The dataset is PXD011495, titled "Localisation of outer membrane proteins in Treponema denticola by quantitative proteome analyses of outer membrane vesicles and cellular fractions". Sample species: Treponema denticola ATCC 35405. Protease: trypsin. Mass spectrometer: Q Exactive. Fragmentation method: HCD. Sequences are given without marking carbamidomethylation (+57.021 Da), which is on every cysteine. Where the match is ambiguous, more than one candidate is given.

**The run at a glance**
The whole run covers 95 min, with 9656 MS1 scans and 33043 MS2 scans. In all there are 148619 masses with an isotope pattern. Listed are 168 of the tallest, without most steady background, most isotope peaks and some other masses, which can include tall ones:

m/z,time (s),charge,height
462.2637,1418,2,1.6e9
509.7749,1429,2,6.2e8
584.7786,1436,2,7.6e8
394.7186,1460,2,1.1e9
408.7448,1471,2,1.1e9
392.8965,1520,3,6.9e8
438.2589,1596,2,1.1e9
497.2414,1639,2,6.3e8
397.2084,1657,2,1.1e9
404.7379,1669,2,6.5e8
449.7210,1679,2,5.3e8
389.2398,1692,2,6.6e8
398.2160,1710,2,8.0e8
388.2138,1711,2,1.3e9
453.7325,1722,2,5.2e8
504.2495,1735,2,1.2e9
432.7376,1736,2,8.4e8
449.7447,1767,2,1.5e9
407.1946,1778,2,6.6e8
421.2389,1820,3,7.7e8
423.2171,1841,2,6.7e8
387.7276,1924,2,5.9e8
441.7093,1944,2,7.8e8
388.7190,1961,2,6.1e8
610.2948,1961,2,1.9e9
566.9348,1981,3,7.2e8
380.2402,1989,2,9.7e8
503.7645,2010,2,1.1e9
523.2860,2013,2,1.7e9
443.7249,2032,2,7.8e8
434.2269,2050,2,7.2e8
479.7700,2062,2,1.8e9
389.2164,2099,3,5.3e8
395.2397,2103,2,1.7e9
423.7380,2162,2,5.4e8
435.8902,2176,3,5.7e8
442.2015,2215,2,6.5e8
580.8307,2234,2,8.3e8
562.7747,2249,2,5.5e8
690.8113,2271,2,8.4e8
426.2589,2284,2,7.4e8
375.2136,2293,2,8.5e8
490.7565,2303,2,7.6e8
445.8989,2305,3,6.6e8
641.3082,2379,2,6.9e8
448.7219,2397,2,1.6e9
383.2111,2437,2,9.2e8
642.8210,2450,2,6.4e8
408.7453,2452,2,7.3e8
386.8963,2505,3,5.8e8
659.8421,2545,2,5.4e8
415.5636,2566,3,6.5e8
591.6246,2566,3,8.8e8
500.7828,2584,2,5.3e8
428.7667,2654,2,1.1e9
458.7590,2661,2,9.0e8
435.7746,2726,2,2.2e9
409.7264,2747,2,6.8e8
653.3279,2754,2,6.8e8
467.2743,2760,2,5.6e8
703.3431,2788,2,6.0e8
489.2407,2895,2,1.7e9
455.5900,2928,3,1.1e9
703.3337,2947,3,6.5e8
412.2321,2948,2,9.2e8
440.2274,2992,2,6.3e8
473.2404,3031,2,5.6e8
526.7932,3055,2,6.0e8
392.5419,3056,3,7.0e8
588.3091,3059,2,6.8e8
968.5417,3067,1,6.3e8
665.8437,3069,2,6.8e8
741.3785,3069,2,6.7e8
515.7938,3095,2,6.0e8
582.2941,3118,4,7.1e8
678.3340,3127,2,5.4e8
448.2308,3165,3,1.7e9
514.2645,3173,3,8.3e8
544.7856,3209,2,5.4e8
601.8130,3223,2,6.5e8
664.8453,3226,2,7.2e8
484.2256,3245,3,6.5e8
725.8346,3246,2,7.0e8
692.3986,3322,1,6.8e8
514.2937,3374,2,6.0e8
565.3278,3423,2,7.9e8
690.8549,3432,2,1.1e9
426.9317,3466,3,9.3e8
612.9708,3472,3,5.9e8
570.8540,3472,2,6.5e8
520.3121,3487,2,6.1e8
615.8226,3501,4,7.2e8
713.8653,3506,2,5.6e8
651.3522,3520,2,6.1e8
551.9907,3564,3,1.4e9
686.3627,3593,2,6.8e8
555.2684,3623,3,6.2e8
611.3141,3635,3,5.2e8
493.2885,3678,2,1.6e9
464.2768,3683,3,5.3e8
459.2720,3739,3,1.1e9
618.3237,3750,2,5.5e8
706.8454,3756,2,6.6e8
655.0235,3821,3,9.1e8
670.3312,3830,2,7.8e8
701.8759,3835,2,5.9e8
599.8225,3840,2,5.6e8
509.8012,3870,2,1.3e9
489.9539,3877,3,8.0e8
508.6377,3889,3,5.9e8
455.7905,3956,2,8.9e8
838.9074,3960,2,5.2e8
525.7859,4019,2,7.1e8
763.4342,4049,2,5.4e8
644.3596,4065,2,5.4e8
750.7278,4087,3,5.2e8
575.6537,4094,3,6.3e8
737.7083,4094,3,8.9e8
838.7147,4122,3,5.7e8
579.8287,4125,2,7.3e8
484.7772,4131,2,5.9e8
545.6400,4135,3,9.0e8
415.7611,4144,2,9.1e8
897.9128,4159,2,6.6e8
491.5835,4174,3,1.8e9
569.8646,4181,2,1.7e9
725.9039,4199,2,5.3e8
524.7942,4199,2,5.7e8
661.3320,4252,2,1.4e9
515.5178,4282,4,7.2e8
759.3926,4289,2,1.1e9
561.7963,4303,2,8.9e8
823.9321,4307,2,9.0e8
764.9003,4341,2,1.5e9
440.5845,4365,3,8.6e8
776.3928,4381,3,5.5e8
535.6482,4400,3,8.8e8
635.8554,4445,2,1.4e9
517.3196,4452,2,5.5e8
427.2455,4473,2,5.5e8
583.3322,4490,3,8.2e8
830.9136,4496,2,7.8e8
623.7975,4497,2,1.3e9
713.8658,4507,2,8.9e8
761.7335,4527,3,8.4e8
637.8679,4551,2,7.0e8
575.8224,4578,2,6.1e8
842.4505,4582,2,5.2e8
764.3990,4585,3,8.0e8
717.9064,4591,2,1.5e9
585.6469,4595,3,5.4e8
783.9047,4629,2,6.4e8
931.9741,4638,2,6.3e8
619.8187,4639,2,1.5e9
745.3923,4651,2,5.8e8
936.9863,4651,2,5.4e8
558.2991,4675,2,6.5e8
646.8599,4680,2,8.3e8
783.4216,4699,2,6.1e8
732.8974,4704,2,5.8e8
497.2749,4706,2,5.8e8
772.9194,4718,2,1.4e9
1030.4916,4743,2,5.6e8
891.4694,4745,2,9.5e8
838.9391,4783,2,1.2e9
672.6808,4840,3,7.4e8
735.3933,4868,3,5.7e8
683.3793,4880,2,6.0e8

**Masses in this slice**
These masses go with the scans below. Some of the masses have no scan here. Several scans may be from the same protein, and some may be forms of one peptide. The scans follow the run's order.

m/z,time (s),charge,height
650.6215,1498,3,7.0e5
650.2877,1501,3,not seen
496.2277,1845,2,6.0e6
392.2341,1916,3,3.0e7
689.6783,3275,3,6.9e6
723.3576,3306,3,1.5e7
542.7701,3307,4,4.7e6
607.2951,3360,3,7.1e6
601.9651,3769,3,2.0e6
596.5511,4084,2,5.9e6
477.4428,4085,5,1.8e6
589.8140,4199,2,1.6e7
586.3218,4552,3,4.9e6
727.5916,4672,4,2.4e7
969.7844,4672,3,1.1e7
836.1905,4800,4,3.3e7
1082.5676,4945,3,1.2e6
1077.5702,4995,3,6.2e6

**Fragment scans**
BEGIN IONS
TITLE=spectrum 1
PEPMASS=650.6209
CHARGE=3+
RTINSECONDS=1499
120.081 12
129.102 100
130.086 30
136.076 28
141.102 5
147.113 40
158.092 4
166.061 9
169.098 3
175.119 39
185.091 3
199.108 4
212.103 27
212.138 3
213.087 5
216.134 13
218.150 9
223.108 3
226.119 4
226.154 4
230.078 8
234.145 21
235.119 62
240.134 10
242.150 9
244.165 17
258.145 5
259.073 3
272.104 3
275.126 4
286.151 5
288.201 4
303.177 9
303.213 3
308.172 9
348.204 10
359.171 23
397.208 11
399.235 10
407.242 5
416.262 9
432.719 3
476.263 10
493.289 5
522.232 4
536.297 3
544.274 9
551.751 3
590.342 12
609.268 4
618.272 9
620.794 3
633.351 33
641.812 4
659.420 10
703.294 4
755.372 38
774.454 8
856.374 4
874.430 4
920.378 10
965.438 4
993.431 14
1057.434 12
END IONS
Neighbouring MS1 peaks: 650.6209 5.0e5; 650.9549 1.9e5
Marked peaks: 120.081 = immonium F; 129.102 = y_1-H2O; 130.086 = y_1-NH3; 136.076 = immonium Y; 147.113 = y_1; 199.108 = y_3 2+; 216.134 = y_2-H2O; 234.145 = y_2; 240.134 = b_2-H2O; 258.145 = b_2; 359.171 = PNF internal; 397.208 = y_3; 522.232 = PNFY internal; 544.274 = y_4; 609.268 = PNFYS internal; 703.294 = b_12 2+; 755.372 = y_6; 856.374 = b_8-CH4SO; 993.431 = b_9-CH4SO; 1057.434 = b_9
Proposed sequence: KEM[+15.9949]EEAGEHHPNFYSK with an M+1 precursor
Reliability: almost certain, 98%
Protein: Lipoprotein (TDE_0419, Q73QM4)

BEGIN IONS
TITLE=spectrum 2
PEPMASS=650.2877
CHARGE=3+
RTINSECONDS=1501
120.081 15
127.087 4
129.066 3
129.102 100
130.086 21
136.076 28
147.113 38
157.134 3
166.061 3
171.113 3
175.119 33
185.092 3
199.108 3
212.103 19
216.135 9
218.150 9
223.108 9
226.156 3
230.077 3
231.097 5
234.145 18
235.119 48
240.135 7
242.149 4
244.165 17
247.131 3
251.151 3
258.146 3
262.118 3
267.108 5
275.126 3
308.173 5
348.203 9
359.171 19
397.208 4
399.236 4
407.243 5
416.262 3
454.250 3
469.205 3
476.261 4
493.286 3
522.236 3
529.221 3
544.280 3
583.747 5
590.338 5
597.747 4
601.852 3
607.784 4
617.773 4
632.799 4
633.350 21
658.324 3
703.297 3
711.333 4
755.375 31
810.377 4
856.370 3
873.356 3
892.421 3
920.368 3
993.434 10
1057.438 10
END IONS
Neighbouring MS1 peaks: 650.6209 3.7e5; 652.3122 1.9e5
Marked peaks: 120.081 = immonium F; 129.102 = y_1-H2O; 130.086 = y_1-NH3; 136.076 = immonium Y; 147.113 = y_1; 199.108 = y_3 2+; 216.135 = y_2-H2O; 234.145 = y_2; 240.135 = b_2-H2O; 258.146 = b_2; 359.171 = PNF internal; 397.208 = y_3; 522.236 = PNFY internal; 529.221 = b_9 2+; 544.280 = y_4; 597.747 = b_10 2+; 658.324 = y_5; 703.297 = b_12 2+; 755.375 = y_6; 856.370 = b_8-CH4SO; 892.421 = y_7; 920.368 = b_8; 993.434 = b_9-CH4SO; 1057.438 = b_9
Proposed sequence: KEM[+15.9949]EEAGEHHPNFYSK
Reliability: almost certain, 99%
Protein: Lipoprotein (TDE_0419, Q73QM4)

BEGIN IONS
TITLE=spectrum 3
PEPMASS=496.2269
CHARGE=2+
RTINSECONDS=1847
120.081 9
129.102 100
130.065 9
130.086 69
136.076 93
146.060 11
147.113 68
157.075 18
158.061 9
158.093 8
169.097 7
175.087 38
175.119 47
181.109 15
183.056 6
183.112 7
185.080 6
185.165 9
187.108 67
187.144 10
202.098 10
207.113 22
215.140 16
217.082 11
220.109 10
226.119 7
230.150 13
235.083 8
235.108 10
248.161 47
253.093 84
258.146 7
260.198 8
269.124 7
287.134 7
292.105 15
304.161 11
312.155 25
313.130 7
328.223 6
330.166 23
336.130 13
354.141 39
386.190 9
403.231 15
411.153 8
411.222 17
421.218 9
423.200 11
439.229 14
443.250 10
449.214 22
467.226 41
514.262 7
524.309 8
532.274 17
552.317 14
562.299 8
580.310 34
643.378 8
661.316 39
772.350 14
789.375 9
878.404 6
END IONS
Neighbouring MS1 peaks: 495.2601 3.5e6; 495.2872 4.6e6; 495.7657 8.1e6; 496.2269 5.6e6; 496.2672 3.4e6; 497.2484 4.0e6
Marked peaks: no assignments
Proposed sequence: none found

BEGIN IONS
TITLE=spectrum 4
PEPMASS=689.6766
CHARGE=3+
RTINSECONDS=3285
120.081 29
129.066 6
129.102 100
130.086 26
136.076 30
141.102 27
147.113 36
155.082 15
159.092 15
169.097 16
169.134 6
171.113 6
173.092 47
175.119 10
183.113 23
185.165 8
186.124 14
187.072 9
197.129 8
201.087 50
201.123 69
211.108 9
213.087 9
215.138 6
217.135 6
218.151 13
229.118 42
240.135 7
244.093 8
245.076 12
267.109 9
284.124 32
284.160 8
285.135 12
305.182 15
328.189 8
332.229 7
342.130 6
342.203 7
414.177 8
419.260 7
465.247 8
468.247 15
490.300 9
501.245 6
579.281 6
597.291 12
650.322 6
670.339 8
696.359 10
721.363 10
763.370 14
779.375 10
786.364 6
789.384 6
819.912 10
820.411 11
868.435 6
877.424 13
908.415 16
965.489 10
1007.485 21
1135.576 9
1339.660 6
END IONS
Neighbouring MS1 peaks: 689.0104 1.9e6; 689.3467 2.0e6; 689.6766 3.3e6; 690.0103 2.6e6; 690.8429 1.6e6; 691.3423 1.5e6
Marked peaks: 120.081 = immonium F; 129.102 = y_1-H2O; 130.086 = y_1-NH3; 147.113 = y_1; 173.092 = a_2; 201.087 = b_2; 244.093 = GEG internal; 332.229 = y_3; 342.203 = IDL internal; 419.260 = y_4; 490.300 = y_5; 670.339 = y_12 2+; 763.370 = y_14 2+; 779.375 = y_7; 819.912 = y_15 2+; 820.411 = y_15 2+ M+1; 877.424 = y_16 2+; 908.415 = y_8; 1007.485 = y_9; 1135.576 = y_10; 1339.660 = y_12
Proposed sequence: AEIDLGEGFKVECEASGKK
Reliability: almost certain, 99%
Protein: OsmC family protein (TDE_1727, Q73LY5)

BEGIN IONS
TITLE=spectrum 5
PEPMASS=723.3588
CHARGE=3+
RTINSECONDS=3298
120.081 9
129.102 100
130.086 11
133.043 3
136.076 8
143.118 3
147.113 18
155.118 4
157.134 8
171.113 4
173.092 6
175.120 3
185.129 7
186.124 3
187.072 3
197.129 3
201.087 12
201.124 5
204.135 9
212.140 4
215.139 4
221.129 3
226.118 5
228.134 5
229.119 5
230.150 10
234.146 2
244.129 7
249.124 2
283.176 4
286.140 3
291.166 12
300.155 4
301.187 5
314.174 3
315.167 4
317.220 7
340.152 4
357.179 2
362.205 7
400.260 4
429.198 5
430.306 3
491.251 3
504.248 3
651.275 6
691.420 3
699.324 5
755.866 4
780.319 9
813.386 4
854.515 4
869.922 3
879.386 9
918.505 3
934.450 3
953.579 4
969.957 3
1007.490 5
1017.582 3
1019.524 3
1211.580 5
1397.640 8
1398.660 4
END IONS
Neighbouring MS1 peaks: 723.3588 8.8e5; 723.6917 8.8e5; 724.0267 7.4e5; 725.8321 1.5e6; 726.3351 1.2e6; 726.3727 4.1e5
Marked peaks: 120.081 = immonium F; 129.102 = y_1-H2O; 130.086 = y_1-NH3; 133.043 = immonium C(cam); 147.113 = y_1; 173.092 = y_4-NH3 2+; 186.124 = y_2-H2O; 204.135 = y_2; 212.140 = b_2-H2O; 230.150 = b_2; 283.176 = b_3-H2O; 286.140 = DLG internal; 291.166 = y_3; 300.155 = LGE internal; 301.187 = b_3; 314.174 = AEI internal; 357.179 = LGEG internal; 362.205 = y_4; 429.198 = AEID internal; 491.251 = y_5; 504.248 = y_9 2+; 651.275 = y_6; 699.324 = y_13 2+; 755.866 = y_14 2+; 780.319 = y_7; 813.386 = y_15 2+; 869.922 = y_16 2+; 879.386 = y_8; 934.450 = y_17 2+; 969.957 = y_18 2+; 1007.490 = y_9; 1211.580 = y_11; 1397.640 = y_13
Proposed sequence: TKAEIDLGEGFKVECEASGK
Reliability: almost certain, 99%
Protein: OsmC family protein (TDE_1727, Q73LY5)

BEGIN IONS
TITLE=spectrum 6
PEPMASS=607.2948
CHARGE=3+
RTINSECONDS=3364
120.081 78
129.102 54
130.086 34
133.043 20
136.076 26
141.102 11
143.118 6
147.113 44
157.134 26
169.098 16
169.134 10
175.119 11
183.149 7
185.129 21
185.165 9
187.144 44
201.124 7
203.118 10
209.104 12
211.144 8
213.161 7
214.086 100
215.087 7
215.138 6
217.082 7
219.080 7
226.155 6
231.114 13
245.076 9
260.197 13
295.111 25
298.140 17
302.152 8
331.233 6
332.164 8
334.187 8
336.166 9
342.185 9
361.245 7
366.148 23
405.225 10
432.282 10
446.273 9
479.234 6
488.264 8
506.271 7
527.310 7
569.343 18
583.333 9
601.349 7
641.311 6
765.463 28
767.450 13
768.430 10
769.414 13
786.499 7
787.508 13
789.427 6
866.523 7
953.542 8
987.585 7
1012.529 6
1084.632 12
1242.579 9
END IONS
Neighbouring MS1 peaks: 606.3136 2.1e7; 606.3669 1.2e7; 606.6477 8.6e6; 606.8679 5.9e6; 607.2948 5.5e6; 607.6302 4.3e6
Marked peaks: 120.081 = immonium F; 129.102 = y_1-H2O; 130.086 = y_1-NH3; 133.043 = immonium C(cam); 147.113 = y_1; 231.114 = b_2-CH4SO; 260.197 = y_2; 295.111 = b_2; 302.152 = b_3-CH4SO; 332.164 = M[+15.9949]AL internal; 334.187 = PVH internal; 361.245 = y_3; 366.148 = b_3; 405.225 = PVHA internal; 432.282 = y_4; 479.234 = b_4; 506.271 = PVHAT internal; 569.343 = y_5; 765.463 = y_7; 1012.529 = y_9; 1242.579 = y_11
Proposed sequence: FM[+15.9949]ALVDDSCPVHATIK
Reliability: almost certain, 99%
Protein: OsmC family protein (TDE_1727, Q73LY5)

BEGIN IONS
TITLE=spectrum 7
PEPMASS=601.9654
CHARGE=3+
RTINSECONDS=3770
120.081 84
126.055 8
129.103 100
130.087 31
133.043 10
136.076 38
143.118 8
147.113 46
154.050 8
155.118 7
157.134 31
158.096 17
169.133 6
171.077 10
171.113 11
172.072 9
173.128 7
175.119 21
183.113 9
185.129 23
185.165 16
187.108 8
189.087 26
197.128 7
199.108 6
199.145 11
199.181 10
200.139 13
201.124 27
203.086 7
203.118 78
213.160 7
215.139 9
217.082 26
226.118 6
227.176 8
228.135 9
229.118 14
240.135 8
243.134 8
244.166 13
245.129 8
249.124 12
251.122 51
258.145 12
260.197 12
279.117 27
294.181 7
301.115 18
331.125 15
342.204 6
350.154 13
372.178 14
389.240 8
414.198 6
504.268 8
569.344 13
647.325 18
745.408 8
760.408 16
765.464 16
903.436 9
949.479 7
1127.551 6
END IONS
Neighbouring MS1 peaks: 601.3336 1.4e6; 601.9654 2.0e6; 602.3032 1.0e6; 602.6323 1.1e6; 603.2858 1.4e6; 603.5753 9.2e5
Compared with scan 6, this peptide measures about 15.99 Da lighter. The peaks in common include that scan's y_1, y_2, y_5 and y_7. Shifted by that mass: that scan's b_2 to 279.117, b_3 to 350.154.
Marked peaks: 120.081 = immonium F; 129.103 = y_1-H2O; 130.087 = y_1-NH3; 133.043 = immonium C(cam); 147.113 = y_1; 251.122 = a_2; 260.197 = y_2; 279.117 = b_2; 350.154 = b_3; 569.344 = y_5; 765.464 = y_7; 1127.551 = y_10
Proposed sequence: FMALVDDSCPVHATIK
Reliability: highly likely, 90%
Protein: OsmC family protein (TDE_1727, Q73LY5)

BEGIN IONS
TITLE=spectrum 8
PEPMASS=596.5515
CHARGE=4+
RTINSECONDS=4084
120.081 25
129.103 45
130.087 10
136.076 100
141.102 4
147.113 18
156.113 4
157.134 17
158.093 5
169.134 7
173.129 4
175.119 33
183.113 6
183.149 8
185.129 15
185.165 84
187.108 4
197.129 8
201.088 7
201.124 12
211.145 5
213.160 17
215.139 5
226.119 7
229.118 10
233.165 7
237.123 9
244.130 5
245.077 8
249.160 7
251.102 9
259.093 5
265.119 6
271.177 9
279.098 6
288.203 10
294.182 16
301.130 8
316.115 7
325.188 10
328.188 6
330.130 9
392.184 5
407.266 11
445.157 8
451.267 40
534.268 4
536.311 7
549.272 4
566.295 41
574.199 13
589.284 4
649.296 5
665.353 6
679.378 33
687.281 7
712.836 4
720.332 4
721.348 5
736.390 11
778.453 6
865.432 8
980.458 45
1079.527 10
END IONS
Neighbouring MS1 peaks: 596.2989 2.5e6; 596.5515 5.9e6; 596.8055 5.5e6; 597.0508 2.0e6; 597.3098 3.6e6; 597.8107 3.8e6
Marked peaks: 136.076 = immonium Y; 158.093 = y_1-NH3; 175.119 = y_1; 201.124 = a_2; 229.118 = b_2; 271.177 = y_2-NH3; 288.203 = y_2; 328.188 = VLD internal; 392.184 = LDY internal; 451.267 = y_3; 549.272 = y_4-NH3; 566.295 = y_4; 589.284 = b_9 2+; 679.378 = y_5; 712.836 = b_11-NH3 2+; 721.348 = b_11 2+; 778.453 = y_6
Proposed sequence: LDKNDKYHYTYYVLDYIR with an M+1 precursor
Reliability: almost certain, 99%
Protein: Lipoprotein (TDE_0419, Q73QM4)

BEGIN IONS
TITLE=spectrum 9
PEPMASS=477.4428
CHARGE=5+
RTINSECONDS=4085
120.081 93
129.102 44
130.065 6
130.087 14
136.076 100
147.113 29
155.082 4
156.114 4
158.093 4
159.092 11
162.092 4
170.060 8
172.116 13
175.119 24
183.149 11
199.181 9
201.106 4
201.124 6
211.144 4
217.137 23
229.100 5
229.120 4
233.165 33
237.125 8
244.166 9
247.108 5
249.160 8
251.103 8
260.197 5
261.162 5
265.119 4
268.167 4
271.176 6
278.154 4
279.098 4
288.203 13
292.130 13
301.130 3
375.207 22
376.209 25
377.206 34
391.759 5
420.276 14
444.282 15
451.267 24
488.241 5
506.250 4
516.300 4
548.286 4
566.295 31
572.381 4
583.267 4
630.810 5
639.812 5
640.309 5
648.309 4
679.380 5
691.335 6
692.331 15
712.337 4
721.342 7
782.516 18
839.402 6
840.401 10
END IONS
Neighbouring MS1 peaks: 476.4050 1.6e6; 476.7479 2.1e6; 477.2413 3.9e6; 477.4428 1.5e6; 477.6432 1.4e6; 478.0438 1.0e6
Marked peaks: 136.076 = immonium Y; 158.093 = y_1-NH3; 175.119 = y_1; 201.124 = a_2; 229.120 = b_2; 271.176 = y_2-NH3; 288.203 = y_2; 451.267 = y_3; 548.286 = y_4-H2O; 566.295 = y_4; 630.810 = b_10-H2O 2+; 639.812 = b_10 2+; 640.309 = b_10 2+ M+1; 679.380 = y_5; 712.337 = b_11-H2O 2+; 721.342 = b_11 2+
Proposed sequence: LDKNDKYHYTYYVLDYIR with an M+1 precursor
Reliability: highly likely, 90%
Protein: Lipoprotein (TDE_0419, Q73QM4)

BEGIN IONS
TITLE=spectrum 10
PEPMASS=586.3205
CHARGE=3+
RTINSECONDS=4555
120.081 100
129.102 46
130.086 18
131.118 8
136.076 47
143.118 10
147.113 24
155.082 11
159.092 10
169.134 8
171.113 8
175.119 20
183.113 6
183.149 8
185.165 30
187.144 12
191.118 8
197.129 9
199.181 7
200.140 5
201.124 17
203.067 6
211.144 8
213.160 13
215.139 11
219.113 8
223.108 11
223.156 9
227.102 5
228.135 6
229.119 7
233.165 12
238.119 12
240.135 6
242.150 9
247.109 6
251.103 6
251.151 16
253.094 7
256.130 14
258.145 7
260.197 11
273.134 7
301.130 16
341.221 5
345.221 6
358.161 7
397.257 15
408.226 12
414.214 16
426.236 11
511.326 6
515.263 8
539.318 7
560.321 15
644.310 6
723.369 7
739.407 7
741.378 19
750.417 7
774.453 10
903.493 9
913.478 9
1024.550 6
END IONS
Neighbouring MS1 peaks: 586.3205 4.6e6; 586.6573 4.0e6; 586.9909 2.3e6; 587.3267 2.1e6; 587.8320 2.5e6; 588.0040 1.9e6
Marked peaks: 129.102 = y_1-H2O; 130.086 = y_1-NH3; 136.076 = immonium Y; 147.113 = y_1; 155.082 = b_2; 228.135 = a_3; 238.119 = b_3-H2O; 240.135 = GLS-H2O internal; 256.130 = b_3; 258.145 = GLS internal; 260.197 = y_2; 358.161 = DIE internal; 397.257 = y_3; 408.226 = b_5-H2O; 414.214 = IYH internal; 426.236 = b_5; 511.326 = a_6; 515.263 = TIYH internal; 539.318 = b_6; 560.321 = y_4; 723.369 = b_8-H2O; 741.378 = b_8; 774.453 = y_6; 903.493 = y_7
Proposed sequence: PGTLGLSDIETIYHIK
Reliability: almost certain, 99%
Protein: OsmC family protein (TDE_1727, Q73LY5)

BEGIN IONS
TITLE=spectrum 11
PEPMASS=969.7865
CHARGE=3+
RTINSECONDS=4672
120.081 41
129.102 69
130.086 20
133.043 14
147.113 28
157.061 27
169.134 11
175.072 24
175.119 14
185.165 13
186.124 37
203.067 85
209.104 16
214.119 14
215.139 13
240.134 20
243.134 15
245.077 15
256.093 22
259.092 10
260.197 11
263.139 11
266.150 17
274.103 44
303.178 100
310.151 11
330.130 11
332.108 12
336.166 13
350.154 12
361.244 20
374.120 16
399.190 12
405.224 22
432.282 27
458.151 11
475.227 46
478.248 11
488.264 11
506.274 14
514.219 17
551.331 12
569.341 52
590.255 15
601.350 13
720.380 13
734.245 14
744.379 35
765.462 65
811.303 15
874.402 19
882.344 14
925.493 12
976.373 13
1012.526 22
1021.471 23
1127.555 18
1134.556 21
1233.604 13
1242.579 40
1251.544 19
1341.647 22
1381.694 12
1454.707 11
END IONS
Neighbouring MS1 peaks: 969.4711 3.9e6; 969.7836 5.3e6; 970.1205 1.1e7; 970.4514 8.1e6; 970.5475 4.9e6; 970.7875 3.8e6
Relative to scan 7, this peptide measures about 1103.46 Da heavier. The peaks in common include scan 7's y_1, y_2, y_5, y_7 and y_10.
Marked peaks: 120.081 = immonium F; 129.102 = y_1-H2O; 130.086 = y_1-NH3; 133.043 = immonium C(cam); 147.113 = y_1; 175.072 = a_2; 203.067 = b_2; 209.104 = HA internal; 215.139 = TI internal; 243.134 = EL internal; 245.077 = DE internal; 256.093 = b_3-H2O; 259.092 = EE internal; 260.197 = y_2; 274.103 = b_3; 310.151 = HAT internal; 330.130 = VDD internal; 332.108 = SDE internal; 350.154 = FMA internal; 361.244 = y_3; 374.120 = DEE internal; 405.224 = PVHA internal; 432.282 = y_4; 458.151 = b_5-H2O; 478.248 = KFMA internal; 506.274 = PVHAT internal; 551.331 = y_5-H2O; 569.341 = y_5; 734.245 = b_7; 765.462 = y_7; 925.493 = y_8; 976.373 = b_9; 1012.526 = y_9; 1127.555 = y_10; 1242.579 = y_11; 1251.544 = b_11; 1341.647 = y_12
Proposed sequence: SDASDEELEKFMALVDDSCPVHATIK
Reliability: almost certain, 99%
Protein: OsmC family protein (TDE_1727, Q73LY5)

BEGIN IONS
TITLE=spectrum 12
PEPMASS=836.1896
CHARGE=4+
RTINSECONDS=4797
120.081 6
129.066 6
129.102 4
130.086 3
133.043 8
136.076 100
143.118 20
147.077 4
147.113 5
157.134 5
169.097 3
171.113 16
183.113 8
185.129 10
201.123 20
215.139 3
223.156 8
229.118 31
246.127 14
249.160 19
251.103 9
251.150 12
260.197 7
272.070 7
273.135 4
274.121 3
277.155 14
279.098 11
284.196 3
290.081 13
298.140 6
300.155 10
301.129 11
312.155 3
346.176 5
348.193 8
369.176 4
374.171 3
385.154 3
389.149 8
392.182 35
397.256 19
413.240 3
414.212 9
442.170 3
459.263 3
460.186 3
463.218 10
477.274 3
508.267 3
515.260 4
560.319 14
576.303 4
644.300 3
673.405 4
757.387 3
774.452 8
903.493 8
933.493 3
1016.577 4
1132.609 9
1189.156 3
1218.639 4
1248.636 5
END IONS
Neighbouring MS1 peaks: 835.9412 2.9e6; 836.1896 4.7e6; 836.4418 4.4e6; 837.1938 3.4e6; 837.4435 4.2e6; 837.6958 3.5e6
Marked peaks: 120.081 = immonium F; 129.102 = y_1-H2O; 130.086 = y_1-NH3; 133.043 = immonium C(cam); 136.076 = immonium Y; 143.118 = AV-CO internal; 147.113 = y_1; 157.134 = LA-CO internal; 171.113 = AV internal; 185.129 = LA internal; 201.123 = a_2; 215.139 = TL internal; 223.156 = HI-CO internal; 229.118 = b_2; 246.127 = CI-CO internal; 249.160 = YL-CO internal; 251.103 = DY-CO internal; 251.150 = HI internal; 260.197 = y_2; 272.070 = EC-H2O internal; 273.135 = YH-CO internal; 274.121 = CI internal; 277.155 = YL internal; 279.098 = DY internal; 284.196 = LAV internal; 290.081 = EC internal; 300.155 = AVE internal; 301.129 = YH internal; 348.193 = YLA internal; 374.171 = b_3-H2O; 389.149 = VEC internal; 392.182 = b_3; 397.256 = y_3; 413.240 = LAVE internal; 414.212 = IYH internal; 460.186 = AVEC internal; 463.218 = DYLA internal; 508.267 = GFFR internal; 515.260 = TIYH internal; 560.319 = y_4; 576.303 = b_5; 673.405 = y_5; 774.452 = y_6; 903.493 = y_7; 1016.577 = y_8; 1132.609 = y_20 2+; 1189.156 = y_21 2+; 1218.639 = y_10
Proposed sequence: LDYLAVECIGFFRPGTLGLSDIETIYHIK with an M+1 precursor
Reliability: almost certain, 99%
Protein: OsmC family protein (TDE_1727, Q73LY5)

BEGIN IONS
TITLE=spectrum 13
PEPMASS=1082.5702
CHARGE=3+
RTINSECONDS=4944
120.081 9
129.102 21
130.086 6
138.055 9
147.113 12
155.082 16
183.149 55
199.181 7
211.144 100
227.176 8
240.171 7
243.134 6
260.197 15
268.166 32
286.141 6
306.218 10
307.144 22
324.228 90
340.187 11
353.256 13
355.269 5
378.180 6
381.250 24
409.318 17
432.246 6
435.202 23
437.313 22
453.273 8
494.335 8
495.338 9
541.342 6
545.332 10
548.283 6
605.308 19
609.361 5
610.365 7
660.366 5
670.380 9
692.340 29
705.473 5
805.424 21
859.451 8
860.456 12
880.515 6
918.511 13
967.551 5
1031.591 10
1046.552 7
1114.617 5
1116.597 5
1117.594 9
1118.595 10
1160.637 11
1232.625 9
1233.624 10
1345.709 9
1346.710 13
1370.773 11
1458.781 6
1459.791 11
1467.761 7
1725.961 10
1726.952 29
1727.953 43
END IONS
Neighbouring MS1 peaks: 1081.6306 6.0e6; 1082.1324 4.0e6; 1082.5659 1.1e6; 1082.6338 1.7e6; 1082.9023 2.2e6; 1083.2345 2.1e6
Marked peaks: 120.081 = immonium F; 129.102 = y_1-H2O; 130.086 = y_1-NH3; 147.113 = y_1; 286.141 = DLG internal; 307.144 = y_2; 340.187 = EPL internal; 355.269 = b_3; 378.180 = y_3; 432.246 = b_8-NH3 2+; 435.202 = y_4; 453.273 = PIEL internal; 548.283 = y_5; 605.308 = y_6; 670.380 = b_6; 692.340 = y_7; 805.424 = y_8; 880.515 = b_8; 918.511 = y_9; 967.551 = b_9; 1031.591 = y_10; 1114.617 = b_10; 1160.637 = y_11; 1370.773 = y_13
Proposed sequence: KIIADEPLSFGGTDLGM[+15.9949]NPIELLLSGLGACK
Reliability: almost certain, 99%
Protein: OsmC family protein (TDE_1727, Q73LY5)
Probably co-isolated: LPILPGIIIDASVAQDLGDIK (2+, m/z 1081.13): 211.144 = b_2; 260.197 = y_2; 324.228 = b_3; 437.313 = b_4; 545.332 = y_5; 859.451 = y_8; 1116.597 = y_11

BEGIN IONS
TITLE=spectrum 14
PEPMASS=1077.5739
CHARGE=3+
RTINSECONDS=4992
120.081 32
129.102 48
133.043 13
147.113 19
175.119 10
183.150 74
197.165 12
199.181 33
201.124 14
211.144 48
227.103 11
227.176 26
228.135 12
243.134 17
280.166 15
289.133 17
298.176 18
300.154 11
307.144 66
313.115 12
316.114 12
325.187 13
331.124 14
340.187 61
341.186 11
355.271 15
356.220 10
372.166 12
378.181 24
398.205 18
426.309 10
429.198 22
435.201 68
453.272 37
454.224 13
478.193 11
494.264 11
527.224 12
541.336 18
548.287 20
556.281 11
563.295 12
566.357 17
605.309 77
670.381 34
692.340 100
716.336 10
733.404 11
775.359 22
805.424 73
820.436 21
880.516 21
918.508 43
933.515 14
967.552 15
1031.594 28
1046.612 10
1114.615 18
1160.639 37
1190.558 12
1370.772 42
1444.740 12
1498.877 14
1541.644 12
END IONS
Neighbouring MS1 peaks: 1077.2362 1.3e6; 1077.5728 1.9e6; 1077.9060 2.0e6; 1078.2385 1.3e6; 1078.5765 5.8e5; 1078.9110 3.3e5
Marked peaks: 120.081 = immonium F; 129.102 = y_1-H2O; 133.043 = immonium C(cam); 147.113 = y_1; 183.150 = PL-CO internal; 199.181 = II-CO internal; 201.124 = LS internal; 211.144 = PL internal; 227.103 = EP internal; 227.176 = II internal; 228.135 = GLG internal; 243.134 = IE internal; 280.166 = PLS-H2O internal; 289.133 = y_2-H2O; 298.176 = PLS internal; 300.154 = IAD internal; 307.144 = y_2; 316.114 = ADE internal; 325.187 = NPI internal; 331.124 = GGTD internal; 340.187 = EPL internal; 355.271 = b_3; 356.220 = IEL internal; 378.181 = y_3; 426.309 = b_4; 429.198 = IADE internal; 435.201 = y_4; 453.272 = PIEL internal; 541.336 = b_5; 548.287 = y_5; 566.357 = PIELL internal; 605.309 = y_6; 670.381 = b_6; 692.340 = y_7; 805.424 = y_8; 880.516 = b_8; 918.508 = y_9; 967.552 = b_9; 1031.594 = y_10; 1114.615 = b_10; 1160.639 = y_11; 1370.772 = y_13; 1444.740 = b_14
Proposed sequence: KIIADEPLSFGGTDLGMNPIELLLSGLGACK with an M+1 precursor
Reliability: highly likely, 95%
Protein: OsmC family protein (TDE_1727, Q73LY5)

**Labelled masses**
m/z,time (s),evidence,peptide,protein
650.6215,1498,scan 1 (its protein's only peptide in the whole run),KEM[+15.9949]EEAGEHHPNFYSK with an M+1 precursor,Lipoprotein (Q73QM4) (rests on one peptide)
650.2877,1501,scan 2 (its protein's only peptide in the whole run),KEM[+15.9949]EEAGEHHPNFYSK,Lipoprotein (Q73QM4) (rests on one peptide)
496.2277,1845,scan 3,no label,-
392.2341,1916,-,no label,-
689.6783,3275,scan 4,AEIDLGEGFKVECEASGKK,OsmC family protein (Q73LY5)
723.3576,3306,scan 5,TKAEIDLGEGFKVECEASGK,OsmC family protein (Q73LY5)
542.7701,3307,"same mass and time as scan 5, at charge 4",TKAEIDLGEGFKVECEASGK,OsmC family protein (Q73LY5)
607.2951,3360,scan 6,FM[+15.9949]ALVDDSCPVHATIK,OsmC family protein (Q73LY5)
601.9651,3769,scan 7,FMALVDDSCPVHATIK,OsmC family protein (Q73LY5)
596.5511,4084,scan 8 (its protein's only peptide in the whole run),LDKNDKYHYTYYVLDYIR with an M+1 precursor,Lipoprotein (Q73QM4) (rests on one peptide)
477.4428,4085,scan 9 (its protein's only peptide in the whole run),LDKNDKYHYTYYVLDYIR with an M+1 precursor,Lipoprotein (Q73QM4) (rests on one peptide)
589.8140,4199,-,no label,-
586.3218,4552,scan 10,PGTLGLSDIETIYHIK,OsmC family protein (Q73LY5)
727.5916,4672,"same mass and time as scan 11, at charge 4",SDASDEELEKFMALVDDSCPVHATIK,OsmC family protein (Q73LY5)
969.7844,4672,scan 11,SDASDEELEKFMALVDDSCPVHATIK,OsmC family protein (Q73LY5)
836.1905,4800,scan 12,LDYLAVECIGFFRPGTLGLSDIETIYHIK with an M+1 precursor,OsmC family protein (Q73LY5)
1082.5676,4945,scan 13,KIIADEPLSFGGTDLGM[+15.9949]NPIELLLSGLGACK,OsmC family protein (Q73LY5)
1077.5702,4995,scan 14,KIIADEPLSFGGTDLGMNPIELLLSGLGACK with an M+1 precursor,OsmC family protein (Q73LY5)

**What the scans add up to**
- Scans 1, 2, 8 and 9: 2 peptides of Lipoprotein (TDE_0419, Q73QM4). These scans cover residues 185-202 and 223-238 of its 427 residues.
- Scans 4, 5, 6, 7, 10, 11, 12, 13 and 14: 7 peptides of OsmC family protein (TDE_1727, Q73LY5). These scans cover residues 7-57 and 72-126 of its 138 residues.